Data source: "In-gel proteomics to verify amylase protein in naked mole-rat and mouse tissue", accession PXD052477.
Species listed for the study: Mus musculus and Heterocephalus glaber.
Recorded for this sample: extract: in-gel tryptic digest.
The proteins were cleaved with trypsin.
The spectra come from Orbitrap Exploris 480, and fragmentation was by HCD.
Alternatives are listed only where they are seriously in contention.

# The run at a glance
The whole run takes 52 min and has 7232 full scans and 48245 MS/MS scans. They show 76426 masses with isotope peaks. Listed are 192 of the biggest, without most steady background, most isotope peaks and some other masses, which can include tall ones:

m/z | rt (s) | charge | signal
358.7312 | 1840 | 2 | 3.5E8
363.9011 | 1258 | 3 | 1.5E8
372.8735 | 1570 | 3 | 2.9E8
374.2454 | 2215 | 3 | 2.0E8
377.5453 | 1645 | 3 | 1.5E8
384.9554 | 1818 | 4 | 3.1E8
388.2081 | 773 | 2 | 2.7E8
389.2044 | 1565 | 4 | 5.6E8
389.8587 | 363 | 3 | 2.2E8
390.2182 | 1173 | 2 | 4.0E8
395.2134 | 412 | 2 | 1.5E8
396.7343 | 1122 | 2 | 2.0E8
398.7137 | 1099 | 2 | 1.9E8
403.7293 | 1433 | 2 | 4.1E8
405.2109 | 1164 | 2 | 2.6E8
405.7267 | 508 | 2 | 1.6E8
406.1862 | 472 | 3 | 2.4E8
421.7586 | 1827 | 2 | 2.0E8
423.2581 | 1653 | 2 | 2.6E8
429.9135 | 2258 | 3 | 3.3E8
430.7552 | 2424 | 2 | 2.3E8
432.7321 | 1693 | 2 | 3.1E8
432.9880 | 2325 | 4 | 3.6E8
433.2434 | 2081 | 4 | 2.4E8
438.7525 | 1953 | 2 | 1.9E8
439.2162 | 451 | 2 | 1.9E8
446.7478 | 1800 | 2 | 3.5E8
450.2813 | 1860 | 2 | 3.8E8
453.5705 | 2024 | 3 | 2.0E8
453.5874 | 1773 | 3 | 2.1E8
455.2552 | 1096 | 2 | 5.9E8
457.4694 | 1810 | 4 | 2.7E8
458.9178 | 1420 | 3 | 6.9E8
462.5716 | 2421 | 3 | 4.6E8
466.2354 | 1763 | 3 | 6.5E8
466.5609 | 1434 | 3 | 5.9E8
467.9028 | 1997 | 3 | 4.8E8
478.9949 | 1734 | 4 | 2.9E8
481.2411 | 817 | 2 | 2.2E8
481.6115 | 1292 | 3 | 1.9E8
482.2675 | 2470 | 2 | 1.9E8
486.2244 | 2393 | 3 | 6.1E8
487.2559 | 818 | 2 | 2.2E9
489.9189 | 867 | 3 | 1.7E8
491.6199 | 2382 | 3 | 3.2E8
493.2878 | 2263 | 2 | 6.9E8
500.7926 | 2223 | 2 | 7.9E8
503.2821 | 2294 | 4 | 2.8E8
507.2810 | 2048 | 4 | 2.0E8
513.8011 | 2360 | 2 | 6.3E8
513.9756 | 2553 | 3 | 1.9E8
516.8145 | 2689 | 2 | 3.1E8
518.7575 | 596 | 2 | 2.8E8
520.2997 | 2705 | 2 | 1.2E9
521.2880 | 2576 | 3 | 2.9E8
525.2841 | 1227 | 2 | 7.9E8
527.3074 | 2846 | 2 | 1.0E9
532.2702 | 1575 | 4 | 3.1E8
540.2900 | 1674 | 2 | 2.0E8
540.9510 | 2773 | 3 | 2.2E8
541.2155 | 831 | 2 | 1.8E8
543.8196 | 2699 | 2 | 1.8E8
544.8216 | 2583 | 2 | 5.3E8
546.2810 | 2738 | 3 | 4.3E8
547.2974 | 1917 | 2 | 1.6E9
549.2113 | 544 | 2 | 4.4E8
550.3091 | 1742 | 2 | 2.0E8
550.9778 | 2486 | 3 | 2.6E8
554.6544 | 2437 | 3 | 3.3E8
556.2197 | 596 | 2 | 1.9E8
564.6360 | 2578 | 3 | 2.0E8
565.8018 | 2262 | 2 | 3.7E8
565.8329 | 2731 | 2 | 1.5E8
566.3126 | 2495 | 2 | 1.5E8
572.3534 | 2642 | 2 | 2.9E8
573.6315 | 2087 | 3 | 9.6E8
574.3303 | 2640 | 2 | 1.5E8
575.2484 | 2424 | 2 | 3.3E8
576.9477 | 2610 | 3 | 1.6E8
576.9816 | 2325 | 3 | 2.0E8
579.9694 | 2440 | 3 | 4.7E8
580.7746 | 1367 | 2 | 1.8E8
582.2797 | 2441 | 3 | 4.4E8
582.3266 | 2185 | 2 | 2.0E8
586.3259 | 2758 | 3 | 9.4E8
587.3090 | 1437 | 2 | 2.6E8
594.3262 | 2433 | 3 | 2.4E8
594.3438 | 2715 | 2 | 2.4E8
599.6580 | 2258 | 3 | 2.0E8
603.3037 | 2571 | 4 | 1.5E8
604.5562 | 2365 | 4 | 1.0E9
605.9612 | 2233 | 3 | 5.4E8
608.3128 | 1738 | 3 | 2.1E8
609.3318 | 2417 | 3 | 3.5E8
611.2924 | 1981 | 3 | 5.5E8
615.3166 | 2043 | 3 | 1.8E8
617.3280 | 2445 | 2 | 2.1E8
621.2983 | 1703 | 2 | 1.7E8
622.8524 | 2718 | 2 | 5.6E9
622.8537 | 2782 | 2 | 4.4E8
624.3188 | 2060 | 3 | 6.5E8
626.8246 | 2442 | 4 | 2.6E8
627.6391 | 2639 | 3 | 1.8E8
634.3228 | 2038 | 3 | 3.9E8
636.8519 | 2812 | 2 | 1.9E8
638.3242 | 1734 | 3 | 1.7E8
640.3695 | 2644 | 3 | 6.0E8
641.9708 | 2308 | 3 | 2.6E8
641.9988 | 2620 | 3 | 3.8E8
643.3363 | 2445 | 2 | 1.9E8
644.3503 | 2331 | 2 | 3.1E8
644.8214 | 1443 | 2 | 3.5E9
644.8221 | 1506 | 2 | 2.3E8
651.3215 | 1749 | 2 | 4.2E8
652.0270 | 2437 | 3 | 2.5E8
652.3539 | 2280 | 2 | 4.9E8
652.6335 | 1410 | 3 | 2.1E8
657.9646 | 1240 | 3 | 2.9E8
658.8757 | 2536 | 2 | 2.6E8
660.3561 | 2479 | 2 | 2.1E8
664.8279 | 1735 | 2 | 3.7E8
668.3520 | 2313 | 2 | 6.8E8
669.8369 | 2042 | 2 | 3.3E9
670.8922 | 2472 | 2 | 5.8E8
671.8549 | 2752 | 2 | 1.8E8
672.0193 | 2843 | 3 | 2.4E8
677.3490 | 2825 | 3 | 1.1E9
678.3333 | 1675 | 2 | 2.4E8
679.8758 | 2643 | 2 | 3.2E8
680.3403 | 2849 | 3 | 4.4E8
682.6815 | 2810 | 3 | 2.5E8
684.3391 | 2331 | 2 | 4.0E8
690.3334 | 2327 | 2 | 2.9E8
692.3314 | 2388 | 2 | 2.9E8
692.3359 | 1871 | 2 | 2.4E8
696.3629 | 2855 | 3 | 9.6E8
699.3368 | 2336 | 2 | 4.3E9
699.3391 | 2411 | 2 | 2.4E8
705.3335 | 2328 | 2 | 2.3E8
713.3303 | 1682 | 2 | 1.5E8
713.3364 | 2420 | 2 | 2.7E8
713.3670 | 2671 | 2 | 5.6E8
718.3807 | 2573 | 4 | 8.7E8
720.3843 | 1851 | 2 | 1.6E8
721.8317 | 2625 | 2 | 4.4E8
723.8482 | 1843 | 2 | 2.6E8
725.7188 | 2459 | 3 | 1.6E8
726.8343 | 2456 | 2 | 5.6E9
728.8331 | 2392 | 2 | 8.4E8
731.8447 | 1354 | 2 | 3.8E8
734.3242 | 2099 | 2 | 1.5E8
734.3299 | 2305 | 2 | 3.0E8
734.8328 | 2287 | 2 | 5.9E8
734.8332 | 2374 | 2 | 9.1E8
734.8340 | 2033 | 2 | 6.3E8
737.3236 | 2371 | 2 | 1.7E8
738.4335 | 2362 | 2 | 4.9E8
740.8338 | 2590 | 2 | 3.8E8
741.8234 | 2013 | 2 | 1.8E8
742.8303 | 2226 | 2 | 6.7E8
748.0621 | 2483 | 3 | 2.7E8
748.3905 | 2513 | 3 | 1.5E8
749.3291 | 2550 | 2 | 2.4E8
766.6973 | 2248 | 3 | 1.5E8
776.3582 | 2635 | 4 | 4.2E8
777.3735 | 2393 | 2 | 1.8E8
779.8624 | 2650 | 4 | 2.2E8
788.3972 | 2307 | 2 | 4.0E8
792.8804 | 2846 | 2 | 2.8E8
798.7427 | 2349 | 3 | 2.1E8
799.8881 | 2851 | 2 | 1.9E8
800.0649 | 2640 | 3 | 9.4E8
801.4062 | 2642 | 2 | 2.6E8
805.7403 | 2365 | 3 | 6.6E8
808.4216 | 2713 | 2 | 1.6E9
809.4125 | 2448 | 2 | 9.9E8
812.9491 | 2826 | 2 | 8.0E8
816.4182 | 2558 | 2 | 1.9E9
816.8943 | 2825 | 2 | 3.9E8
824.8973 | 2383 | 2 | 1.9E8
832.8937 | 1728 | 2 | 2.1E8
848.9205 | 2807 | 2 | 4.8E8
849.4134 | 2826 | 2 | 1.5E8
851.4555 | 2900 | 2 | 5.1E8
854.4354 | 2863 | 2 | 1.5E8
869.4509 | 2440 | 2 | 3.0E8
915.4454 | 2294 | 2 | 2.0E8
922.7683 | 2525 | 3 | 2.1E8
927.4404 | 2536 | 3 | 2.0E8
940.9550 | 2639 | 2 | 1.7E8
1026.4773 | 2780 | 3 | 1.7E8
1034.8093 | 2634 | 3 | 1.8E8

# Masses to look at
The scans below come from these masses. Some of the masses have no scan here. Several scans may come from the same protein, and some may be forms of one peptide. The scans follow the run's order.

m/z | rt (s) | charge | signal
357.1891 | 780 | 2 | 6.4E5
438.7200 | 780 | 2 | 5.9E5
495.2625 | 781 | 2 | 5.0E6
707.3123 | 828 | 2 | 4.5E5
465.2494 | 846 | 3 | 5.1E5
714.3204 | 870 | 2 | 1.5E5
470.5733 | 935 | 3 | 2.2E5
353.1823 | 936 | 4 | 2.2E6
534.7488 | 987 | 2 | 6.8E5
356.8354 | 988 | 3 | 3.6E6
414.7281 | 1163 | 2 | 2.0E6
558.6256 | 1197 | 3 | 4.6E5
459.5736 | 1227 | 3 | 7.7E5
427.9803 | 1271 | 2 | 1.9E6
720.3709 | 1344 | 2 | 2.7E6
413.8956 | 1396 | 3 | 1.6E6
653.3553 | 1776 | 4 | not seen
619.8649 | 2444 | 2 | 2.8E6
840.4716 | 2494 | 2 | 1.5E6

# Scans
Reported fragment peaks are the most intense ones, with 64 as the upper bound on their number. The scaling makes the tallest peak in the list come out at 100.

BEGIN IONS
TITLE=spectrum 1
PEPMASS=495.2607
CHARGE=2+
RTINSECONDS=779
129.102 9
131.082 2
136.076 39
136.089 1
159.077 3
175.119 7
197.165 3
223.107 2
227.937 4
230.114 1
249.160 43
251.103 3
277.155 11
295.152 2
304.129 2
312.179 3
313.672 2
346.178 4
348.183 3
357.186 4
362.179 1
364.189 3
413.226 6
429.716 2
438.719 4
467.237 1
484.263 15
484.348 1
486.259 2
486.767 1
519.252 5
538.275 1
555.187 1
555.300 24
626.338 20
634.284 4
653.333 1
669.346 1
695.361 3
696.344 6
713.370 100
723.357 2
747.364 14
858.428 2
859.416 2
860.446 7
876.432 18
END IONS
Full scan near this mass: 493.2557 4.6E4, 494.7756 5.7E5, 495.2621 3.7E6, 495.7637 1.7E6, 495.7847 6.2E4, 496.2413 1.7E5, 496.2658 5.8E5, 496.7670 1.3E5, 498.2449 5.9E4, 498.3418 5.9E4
Identified fragments:
175.119 → y1+
312.179 → y2+
413.226 → y3+
484.263 → y4+
555.300 → y5+
626.338 → y6+
313.672 → y6++
713.370 → y7+
357.186 → y7++
876.432 → y8+
438.719 → y8++
277.155 → b2+
364.189 → b3+
295.152 → y2-NH3+
467.237 → y4-NH3+
538.275 → y5-NH3+
695.361 → y7-H2O+
696.344 → y7-NH3+
348.183 → y7-H2O++
858.428 → y8-H2O+
429.716 → y8-H2O++
346.178 → b3-H2O+
249.160 → a2+
486.259 → prec-H2O++
131.082 → internal-SA-CO
159.077 → internal-SA
223.107 → internal-YS-CO
230.114 → internal-SAA
251.103 → internal-YS
136.076 → immonium Y
First choice: LYSAAATHR
Estimated confidence: 99%
Another precursor seems to contribute: KILDSQER (2+, m/z 494.78): y4+ 519.252, y5+ 634.284, y6+ 747.364, y7+ 860.446

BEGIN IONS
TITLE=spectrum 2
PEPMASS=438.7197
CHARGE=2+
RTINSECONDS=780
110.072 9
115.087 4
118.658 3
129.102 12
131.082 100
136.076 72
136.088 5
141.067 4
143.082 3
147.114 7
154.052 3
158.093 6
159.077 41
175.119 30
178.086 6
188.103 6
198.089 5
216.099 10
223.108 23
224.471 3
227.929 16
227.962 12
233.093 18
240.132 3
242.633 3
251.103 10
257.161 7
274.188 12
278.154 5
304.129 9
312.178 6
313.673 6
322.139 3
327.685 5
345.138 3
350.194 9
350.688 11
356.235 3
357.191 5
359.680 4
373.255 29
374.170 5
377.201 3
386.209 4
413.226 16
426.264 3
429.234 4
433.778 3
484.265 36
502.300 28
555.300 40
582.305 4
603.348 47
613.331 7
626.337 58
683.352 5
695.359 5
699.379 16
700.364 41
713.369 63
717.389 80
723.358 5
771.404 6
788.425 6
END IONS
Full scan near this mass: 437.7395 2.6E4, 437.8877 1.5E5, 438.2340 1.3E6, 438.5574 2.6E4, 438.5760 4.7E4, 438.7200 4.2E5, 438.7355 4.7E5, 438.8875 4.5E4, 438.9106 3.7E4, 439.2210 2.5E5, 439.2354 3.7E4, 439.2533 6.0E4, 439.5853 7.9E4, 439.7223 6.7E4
Against scan 1, this peptide measures about 113.08 Da lighter. The two peak together, so the shorter may have broken off the longer in the ion source. Recurring here: scan 1's y2+, y3+, y4+, y5+, y6+, y6++, y7+ and y7++. Shifted by that mass: scan 1's b3+ to 251.103 (b2+ here).
Identified fragments:
175.119 → y1+
312.178 → y2+
413.226 → y3+
484.265 → y4+
242.633 → y4++
555.300 → y5+
278.154 → y5++
626.337 → y6+
313.673 → y6++
713.369 → y7+
357.191 → y7++
251.103 → b2+
322.139 → b3+
158.093 → y1-NH3+
695.359 → y7-H2O+
233.093 → b2-H2O+
304.129 → b3-H2O+
223.108 → a2+
115.087 → internal-AA-CO
131.082 → internal-SA-CO
141.067 → internal-SA-H2O
143.082 → internal-AA
159.077 → internal-SA
110.072 → immonium H
136.076 → immonium Y
First choice: YSAAATHR
Estimated confidence: 99%

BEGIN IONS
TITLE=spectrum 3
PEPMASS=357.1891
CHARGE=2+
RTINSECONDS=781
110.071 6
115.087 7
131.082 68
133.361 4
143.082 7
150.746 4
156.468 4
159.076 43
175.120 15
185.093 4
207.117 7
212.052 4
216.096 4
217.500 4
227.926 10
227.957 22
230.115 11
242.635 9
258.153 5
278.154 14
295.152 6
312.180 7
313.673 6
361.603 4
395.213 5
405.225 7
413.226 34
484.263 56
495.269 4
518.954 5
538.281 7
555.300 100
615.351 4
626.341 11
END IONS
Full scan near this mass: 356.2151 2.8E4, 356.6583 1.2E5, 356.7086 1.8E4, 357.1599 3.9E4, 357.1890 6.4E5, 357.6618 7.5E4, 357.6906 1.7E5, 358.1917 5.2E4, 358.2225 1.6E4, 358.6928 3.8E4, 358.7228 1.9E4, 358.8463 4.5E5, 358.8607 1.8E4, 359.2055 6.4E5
Relative to scan 2, the neutral mass is about 163.06 Da lighter. The two peak together, so the shorter may have broken off the longer in the ion source. Recurring here: scan 2's y2+, y3+, y4+, y4++, y5+, y5++, y6+ and y6++. Shifted by that mass: that scan's b3+ to 159.076 (b2+ here).
Identified fragments:
175.120 → y1+
312.180 → y2+
413.226 → y3+
484.263 → y4+
242.635 → y4++
555.300 → y5+
278.154 → y5++
626.341 → y6+
313.673 → y6++
159.076 → b2+
230.115 → b3+
295.152 → y2-NH3+
395.213 → y3-H2O+
538.281 → y5-NH3+
131.082 → a2+
115.087 → internal-AA-CO
143.082 → internal-AA
110.071 → immonium H
First choice: SAAATHR
Estimated confidence: 99%

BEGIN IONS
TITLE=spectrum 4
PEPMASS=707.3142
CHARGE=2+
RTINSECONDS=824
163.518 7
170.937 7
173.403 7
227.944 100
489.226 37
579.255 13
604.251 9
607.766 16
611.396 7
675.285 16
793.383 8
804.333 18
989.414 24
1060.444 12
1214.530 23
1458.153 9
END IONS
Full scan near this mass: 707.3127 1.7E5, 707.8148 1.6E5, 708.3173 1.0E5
Identified fragments:
489.226 → y4+
604.251 → y5+
675.285 → y6+
804.333 → y7+
989.414 → y9+
1060.444 → y10+
579.255 → y11++
1214.530 → y12+
607.766 → y12++
First choice: AQGPAGQEADGPC[+57.0215]R
Estimated confidence: 99%

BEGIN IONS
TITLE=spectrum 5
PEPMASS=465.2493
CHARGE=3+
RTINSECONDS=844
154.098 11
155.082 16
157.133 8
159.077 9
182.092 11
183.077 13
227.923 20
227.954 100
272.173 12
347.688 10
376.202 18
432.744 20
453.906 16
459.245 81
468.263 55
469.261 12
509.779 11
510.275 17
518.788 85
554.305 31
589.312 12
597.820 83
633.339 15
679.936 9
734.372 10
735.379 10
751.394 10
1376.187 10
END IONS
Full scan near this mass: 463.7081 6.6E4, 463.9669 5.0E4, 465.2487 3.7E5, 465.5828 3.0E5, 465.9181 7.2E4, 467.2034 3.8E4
Identified fragments:
272.173 → y2+
347.688 → y5++
751.394 → y6+
376.202 → y6++
432.744 → y7++
468.263 → y8++
518.788 → y9++
554.305 → y10++
597.820 → y11++
633.339 → y12++
734.372 → y6-NH3+
509.779 → y9-H2O++
510.275 → y9-NH3++
589.312 → y11-NH3++
182.092 → b2-H2O+
183.077 → b2-NH3+
459.245 → prec-H2O+++
159.077 → internal-AS
First choice: QASATALGHERPR
Estimated confidence: 99%

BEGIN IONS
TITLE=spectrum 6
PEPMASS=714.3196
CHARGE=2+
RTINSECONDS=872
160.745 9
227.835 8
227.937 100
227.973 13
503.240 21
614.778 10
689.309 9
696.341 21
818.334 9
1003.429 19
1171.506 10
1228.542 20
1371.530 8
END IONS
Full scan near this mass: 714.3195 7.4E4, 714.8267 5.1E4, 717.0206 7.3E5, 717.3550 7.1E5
Identified fragments:
503.240 → y4+
689.309 → y6+
818.334 → y7+
1003.429 → y9+
1171.506 → y11+
1228.542 → y12+
614.778 → y12++
First choice: AQGPAGQEADGPC[+57.0215]R[+14.0157]
Estimated confidence: 35%

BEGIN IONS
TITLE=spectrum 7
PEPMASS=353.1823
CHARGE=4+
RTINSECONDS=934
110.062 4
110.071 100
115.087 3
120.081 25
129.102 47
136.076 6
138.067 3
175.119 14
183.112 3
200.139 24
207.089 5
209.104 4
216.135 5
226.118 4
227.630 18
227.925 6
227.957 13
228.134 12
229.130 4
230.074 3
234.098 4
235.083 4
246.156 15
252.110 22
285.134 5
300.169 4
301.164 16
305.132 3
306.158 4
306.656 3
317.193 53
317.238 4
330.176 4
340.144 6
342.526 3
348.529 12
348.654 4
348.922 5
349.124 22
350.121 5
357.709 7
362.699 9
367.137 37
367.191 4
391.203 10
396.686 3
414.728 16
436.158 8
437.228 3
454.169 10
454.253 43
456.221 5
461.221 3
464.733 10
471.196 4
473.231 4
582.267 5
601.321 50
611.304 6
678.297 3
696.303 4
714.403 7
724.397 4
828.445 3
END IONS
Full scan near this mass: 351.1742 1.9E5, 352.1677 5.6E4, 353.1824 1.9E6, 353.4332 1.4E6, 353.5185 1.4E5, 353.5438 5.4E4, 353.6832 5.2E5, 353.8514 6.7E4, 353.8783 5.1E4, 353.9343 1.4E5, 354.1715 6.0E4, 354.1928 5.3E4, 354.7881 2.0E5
Identified fragments:
175.119 → y1+
246.156 → y2+
317.193 → y3+
454.253 → y4+
227.630 → y4++
601.321 → y5+
301.164 → y5++
714.403 → y6+
357.709 → y6++
828.445 → y7+
414.728 → y7++
348.529 → y9+++
252.110 → b2+
367.137 → b3+
454.169 → b4+
582.267 → b5+
696.303 → b6+
348.654 → b6++
229.130 → y2-NH3+
300.169 → y3-NH3+
437.228 → y4-NH3+
234.098 → b2-H2O+
235.083 → b2-NH3+
349.124 → b3-H2O+
436.158 → b4-H2O+
678.297 → b6-H2O+
340.144 → b6-NH3++
396.686 → b7-NH3++
348.922 → prec-NH3++++
200.139 → internal-NI-CO
209.104 → internal-HA
216.135 → internal-SK
228.134 → internal-NI
285.134 → internal-FH
330.176 → internal-SKN
110.071 → immonium H
120.081 → immonium F
First choice: HNDSKNIFHAAR
Estimated confidence: 99%

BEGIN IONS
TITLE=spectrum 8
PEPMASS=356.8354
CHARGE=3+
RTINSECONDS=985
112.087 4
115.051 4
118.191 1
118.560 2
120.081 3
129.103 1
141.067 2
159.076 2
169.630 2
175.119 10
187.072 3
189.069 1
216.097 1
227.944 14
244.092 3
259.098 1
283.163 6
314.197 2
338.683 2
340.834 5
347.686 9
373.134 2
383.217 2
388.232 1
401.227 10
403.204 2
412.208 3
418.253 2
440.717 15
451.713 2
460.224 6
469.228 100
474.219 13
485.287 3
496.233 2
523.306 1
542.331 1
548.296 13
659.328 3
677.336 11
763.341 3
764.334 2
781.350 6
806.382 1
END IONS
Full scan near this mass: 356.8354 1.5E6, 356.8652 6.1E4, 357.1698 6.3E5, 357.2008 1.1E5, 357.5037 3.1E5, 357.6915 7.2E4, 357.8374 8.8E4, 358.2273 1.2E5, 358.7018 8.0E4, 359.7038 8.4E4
Identified fragments:
175.119 → y1+
418.253 → y3+
283.163 → y4++
347.686 → y5++
412.208 → y6++
440.717 → y7++
469.228 → y8++
189.069 → b2+
314.197 → y2-NH3+
401.227 → y3-NH3+
548.296 → y4-NH3+
677.336 → y5-NH3+
338.683 → y5-H2O++
806.382 → y6-NH3+
403.204 → y6-H2O++
460.224 → y8-H2O++
115.051 → internal-GG
159.076 → internal-GE-CO
187.072 → internal-GE
244.092 → internal-GGE
373.134 → internal-GGEE
112.087 → immonium R-NH3
120.081 → immonium F
First choice: MGGEEFSRR
Estimated confidence: 99%

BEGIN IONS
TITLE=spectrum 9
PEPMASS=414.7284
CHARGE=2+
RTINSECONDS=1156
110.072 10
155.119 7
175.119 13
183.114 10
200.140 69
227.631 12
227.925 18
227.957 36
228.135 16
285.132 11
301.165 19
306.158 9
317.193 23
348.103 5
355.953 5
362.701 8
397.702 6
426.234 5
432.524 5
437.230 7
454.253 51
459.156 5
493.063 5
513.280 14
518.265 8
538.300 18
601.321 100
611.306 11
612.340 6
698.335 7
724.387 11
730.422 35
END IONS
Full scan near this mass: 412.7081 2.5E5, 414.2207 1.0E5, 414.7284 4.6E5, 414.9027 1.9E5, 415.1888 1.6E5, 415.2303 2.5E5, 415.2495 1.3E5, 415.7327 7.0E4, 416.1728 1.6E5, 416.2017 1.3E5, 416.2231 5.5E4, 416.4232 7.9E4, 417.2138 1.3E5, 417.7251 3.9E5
Against scan 7, the neutral mass is about 581.26 Da lighter. The peaks in common include that scan's y1+, y3+, y4+, y4++, y5+ and y5++.
Identified fragments:
175.119 → y1+
317.193 → y3+
454.253 → y4+
227.631 → y4++
601.321 → y5+
301.165 → y5++
228.135 → b2+
437.230 → y4-NH3+
200.140 → a2+
110.072 → immonium H
First choice: NIFHAAR
Estimated confidence: 90%

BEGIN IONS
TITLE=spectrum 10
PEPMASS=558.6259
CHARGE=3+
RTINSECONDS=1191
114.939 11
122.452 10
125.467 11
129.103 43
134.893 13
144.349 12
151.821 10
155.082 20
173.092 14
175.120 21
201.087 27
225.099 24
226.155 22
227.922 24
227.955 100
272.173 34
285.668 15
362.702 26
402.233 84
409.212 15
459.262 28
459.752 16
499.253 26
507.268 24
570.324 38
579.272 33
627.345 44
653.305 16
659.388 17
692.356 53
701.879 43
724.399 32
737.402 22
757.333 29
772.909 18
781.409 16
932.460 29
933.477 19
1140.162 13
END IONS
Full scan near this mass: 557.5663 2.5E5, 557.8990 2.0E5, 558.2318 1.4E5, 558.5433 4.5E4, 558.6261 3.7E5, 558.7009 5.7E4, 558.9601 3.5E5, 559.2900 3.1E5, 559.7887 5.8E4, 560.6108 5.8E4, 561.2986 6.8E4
Identified fragments:
402.233 → y4+
570.324 → y6+
285.668 → y6++
627.345 → y7+
724.399 → y8+
362.702 → y8++
781.409 → y9+
701.879 → y15++
737.402 → y16++
772.909 → y17++
201.087 → b2+
129.103 → y1-H2O+
507.268 → b5-H2O+
932.460 → b10-H2O+
173.092 → a2+
155.082 → internal-GP
First choice: EAAPRPPSSGPGPAPGTK
Estimated confidence: 90%

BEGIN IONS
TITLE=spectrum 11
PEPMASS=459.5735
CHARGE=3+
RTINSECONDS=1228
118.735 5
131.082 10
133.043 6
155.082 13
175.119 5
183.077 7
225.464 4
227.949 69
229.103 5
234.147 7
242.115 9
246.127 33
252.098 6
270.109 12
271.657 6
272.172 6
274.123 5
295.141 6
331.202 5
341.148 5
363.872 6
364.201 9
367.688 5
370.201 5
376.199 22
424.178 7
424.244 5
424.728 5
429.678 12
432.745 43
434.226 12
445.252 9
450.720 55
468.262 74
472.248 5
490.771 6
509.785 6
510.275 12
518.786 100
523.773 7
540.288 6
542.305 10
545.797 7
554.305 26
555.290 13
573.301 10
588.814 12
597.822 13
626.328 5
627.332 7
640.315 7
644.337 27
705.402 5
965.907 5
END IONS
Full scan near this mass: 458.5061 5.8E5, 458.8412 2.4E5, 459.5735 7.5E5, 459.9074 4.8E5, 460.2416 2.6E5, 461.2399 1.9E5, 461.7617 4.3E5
Relative to scan 5, the neutral mass is about 17.03 Da lighter. Shared peaks include that scan's y2+, y6++, y7++, y8++, y9++, y10++ and y11++.
Identified fragments:
175.119 → y1+
272.172 → y2+
376.199 → y6++
432.745 → y7++
468.262 → y8++
518.786 → y9++
554.305 → y10++
597.822 → y11++
183.077 → b2+
270.109 → b3+
341.148 → b4+
540.288 → y4-NH3+
367.688 → y6-NH3++
509.785 → y9-H2O++
510.275 → y9-NH3++
545.797 → y10-NH3++
588.814 → y11-H2O++
252.098 → b3-H2O+
424.178 → b5-H2O+
155.082 → a2+
242.115 → a3+
First choice: [-17.0265]-QASATALGHERPR
Estimated confidence: 99%

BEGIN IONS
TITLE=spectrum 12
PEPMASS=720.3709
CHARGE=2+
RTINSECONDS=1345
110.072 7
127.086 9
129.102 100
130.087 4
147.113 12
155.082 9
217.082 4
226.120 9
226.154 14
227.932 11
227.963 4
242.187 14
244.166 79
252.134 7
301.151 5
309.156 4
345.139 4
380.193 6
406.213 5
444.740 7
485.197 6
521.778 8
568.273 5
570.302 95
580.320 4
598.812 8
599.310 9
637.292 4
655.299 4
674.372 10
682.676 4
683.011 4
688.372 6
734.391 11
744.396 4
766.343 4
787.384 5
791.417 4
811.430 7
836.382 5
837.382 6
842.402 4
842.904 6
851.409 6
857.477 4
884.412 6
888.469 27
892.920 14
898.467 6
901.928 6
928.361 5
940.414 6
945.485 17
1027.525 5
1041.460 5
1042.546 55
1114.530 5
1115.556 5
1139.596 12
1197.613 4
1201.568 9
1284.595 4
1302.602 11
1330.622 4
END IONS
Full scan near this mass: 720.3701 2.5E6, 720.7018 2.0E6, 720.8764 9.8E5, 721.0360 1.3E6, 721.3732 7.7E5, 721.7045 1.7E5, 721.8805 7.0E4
Identified fragments:
580.320 → y6+
734.391 → y8+
791.417 → y9+
888.469 → y10+
444.740 → y10++
945.485 → y11+
1042.546 → y12+
521.778 → y12++
1139.596 → y13+
570.302 → y13++
598.812 → y14++
301.151 → b4+
155.082 → b2-H2O+
226.120 → b3-H2O+
380.193 → b5-H2O+
252.134 → internal-GPP
309.156 → internal-GPPG
599.310 → y14++ isotope
First choice: ATAGPPGPGPGPGPGPR
Estimated confidence: 90%

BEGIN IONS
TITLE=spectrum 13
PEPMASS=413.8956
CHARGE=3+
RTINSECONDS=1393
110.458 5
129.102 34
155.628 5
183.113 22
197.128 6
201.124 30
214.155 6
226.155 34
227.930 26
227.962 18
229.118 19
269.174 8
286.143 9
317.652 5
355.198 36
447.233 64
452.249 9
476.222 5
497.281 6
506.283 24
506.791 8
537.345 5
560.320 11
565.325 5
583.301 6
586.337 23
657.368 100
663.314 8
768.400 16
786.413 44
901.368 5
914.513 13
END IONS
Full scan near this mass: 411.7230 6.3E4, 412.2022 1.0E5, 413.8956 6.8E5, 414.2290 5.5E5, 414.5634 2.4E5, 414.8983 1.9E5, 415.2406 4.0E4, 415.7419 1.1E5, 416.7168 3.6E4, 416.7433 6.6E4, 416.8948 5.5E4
Identified fragments:
447.233 → y4+
560.320 → y5+
657.368 → y6+
786.413 → y7+
914.513 → y8+
506.283 → y9++
229.118 → b2+
768.400 → y7-H2O+
497.281 → y9-H2O++
201.124 → a2+
226.155 → internal-PK
355.198 → internal-PKE
452.249 → internal-PKEP
First choice: LDPKEPLGSQR
Estimated confidence: 99%

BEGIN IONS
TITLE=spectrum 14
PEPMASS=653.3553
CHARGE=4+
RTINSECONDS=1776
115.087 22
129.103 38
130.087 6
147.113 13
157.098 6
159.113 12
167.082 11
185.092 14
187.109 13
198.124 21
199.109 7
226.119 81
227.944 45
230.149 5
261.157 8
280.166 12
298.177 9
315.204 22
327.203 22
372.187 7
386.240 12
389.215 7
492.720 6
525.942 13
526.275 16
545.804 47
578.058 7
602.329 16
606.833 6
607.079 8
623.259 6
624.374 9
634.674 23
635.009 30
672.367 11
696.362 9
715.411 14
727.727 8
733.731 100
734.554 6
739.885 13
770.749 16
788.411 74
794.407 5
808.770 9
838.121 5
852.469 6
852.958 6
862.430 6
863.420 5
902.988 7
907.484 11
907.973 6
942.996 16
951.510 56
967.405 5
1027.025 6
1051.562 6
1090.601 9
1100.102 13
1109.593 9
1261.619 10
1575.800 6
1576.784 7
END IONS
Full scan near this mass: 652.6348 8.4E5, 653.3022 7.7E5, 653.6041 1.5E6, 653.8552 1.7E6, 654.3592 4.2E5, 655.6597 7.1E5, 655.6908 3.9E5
Identified fragments:
147.113 → y1+
315.204 → y3+
386.240 → y4+
1090.601 → y11+
545.804 → y11++
696.362 → y14++
739.885 → y15++
1575.800 → y16+
788.411 → y16++
525.942 → y16+++
852.469 → y17++
902.988 → y18++
602.329 → y18+++
951.510 → y19++
634.674 → y19+++
672.367 → y20+++
1051.562 → y21++
1100.102 → y22++
733.731 → y22+++
808.770 → y24+++
187.109 → b2+
907.484 → b9+
129.103 → y1-H2O+
130.087 → y1-NH3+
298.177 → y3-NH3+
942.996 → y19-NH3++
159.113 → a2+
157.098 → internal-SP-CO
167.082 → internal-SP-H2O
185.092 → internal-SP
198.124 → internal-PQ-CO
199.109 → internal-PT
226.119 → internal-PQ
230.149 → internal-TK
327.203 → internal-PTK
624.374 → internal-PSLPTK
526.275 → y16+++ isotope
635.009 → y19+++ isotope
First choice: VSPQPSLPTKPSTAEPRPPAGEAPAK
Estimated confidence: 99%

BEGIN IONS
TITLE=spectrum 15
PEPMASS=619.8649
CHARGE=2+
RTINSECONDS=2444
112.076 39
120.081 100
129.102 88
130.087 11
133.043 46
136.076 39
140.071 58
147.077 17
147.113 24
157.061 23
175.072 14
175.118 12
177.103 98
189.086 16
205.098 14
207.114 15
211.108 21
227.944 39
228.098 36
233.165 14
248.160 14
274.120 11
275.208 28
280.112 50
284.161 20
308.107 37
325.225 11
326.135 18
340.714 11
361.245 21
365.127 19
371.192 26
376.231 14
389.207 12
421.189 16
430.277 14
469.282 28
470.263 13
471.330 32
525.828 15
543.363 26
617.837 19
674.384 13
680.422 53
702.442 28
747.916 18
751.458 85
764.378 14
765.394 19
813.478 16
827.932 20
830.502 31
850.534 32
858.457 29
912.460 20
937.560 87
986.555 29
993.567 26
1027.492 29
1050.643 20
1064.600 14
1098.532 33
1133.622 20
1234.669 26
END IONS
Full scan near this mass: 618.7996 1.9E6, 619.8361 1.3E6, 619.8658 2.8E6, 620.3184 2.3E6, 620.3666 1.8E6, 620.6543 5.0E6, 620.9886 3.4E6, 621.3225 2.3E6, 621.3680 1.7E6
Identified fragments:
175.118 → y1+
430.277 → y4+
543.363 → y5+
680.422 → y6+
340.714 → y6++
751.458 → y7+
376.231 → y7++
850.534 → y8+
937.560 → y9+
469.282 → y9++
1050.643 → y10+
525.828 → y10++
189.086 → b2+
389.207 → b4+
993.567 → b10+
1064.600 → b11+
284.161 → b3-H2O+
371.192 → b4-H2O+
470.263 → b5-H2O+
First choice: STISVAHLLAAR
Estimated confidence: 99%
Another precursor seems to contribute: GFC[+57.0215]FITFKEEEPVKK (3+, m/z 620.32): y1+ 147.113, b2+ 205.098, y2+ 275.208, b3+ 365.127, y4+ 471.330, y7+ 858.457, y8+ 986.555, y9+ 1133.622, y10+ 1234.669

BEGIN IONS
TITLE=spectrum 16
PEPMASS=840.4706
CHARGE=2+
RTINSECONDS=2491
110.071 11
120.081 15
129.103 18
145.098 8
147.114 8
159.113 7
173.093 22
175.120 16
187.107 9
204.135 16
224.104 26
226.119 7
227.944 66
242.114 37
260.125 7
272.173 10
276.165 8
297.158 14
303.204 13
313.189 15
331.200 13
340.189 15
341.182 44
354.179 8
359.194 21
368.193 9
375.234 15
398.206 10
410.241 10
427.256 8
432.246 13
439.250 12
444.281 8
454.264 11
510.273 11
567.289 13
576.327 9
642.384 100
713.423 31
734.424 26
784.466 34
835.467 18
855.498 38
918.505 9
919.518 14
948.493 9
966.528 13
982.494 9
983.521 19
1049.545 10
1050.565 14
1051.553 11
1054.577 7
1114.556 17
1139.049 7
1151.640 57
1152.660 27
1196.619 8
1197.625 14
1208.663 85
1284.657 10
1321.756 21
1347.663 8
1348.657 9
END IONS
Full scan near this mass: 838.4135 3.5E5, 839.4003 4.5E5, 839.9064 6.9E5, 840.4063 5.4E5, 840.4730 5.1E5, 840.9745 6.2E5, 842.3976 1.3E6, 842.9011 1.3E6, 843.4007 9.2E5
Identified fragments:
147.114 → y1+
204.135 → y2+
303.204 → y3+
432.246 → y4+
642.384 → y6+
713.423 → y7+
784.466 → y8+
855.498 → y9+
1151.640 → y12+
576.327 → y12++
1208.663 → y13+
1321.756 → y14+
173.093 → b2+
260.125 → b3+
359.194 → b4+
129.103 → y1-H2O+
187.107 → y2-NH3+
966.528 → y10-NH3+
242.114 → b3-H2O+
341.182 → b4-H2O+
454.264 → b5-H2O+
145.098 → a2+
331.200 → a4+
226.119 → internal-GPA
297.158 → internal-PAQ
340.189 → internal-PLE
354.179 → internal-GPAQ
368.193 → internal-PAQA
510.273 → internal-PAQAAA
First choice: ATSVLGPAQAAAPLEVGK
Estimated confidence: 99%

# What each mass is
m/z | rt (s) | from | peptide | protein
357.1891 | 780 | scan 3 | SAAATHR | Atl1
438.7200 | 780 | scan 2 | YSAAATHR | Atl1
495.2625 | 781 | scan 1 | LYSAAATHR | Atl1
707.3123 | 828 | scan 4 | AQGPAGQEADGPC[+57.0215]R | Bsn
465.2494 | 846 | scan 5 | QASATALGHERPR | Bsn
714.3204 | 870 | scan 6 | AQGPAGQEADGPC[+57.0215]R[+14.0157] (only a guess) | Bsn, if the peptide is right
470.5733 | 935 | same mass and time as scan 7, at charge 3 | HNDSKNIFHAAR | Atl1
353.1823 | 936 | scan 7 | HNDSKNIFHAAR | Atl1
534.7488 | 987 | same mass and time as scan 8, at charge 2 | MGGEEFSRR | Atl1
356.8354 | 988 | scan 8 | MGGEEFSRR | Atl1
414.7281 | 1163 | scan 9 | NIFHAAR | Atl1
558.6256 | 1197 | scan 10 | EAAPRPPSSGPGPAPGTK | Bsn
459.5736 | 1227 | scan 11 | [-17.0265]-QASATALGHERPR | Bsn
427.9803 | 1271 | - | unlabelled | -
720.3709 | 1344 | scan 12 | ATAGPPGPGPGPGPGPR | Bsn
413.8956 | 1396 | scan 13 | LDPKEPLGSQR | Bsn
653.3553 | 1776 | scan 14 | VSPQPSLPTKPSTAEPRPPAGEAPAK | Bsn
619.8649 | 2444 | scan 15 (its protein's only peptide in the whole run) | STISVAHLLAAR | FAM98A (rests on one peptide)
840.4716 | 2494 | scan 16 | ATSVLGPAQAAAPLEVGK | Bsn

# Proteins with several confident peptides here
- Scans 1, 2, 3, 7, 8 and 9: 6 peptides of Atlastin-1 (Atl1, Q8BH66, Mus musculus). These scans cover residues 408-416, 435-446 and 527-535 of its 558 residues.
- Scans 4, 5, 10, 11, 12, 13, 14 and 16: 7 peptides of Protein bassoon (Bsn, A0AAX6NPD9, Heterocephalus glaber). These scans cover residues 46-62, 72-82, 90-102, 106-119, 276-319 and 386-403 of its 3931 residues. Scan 6 may belong here too.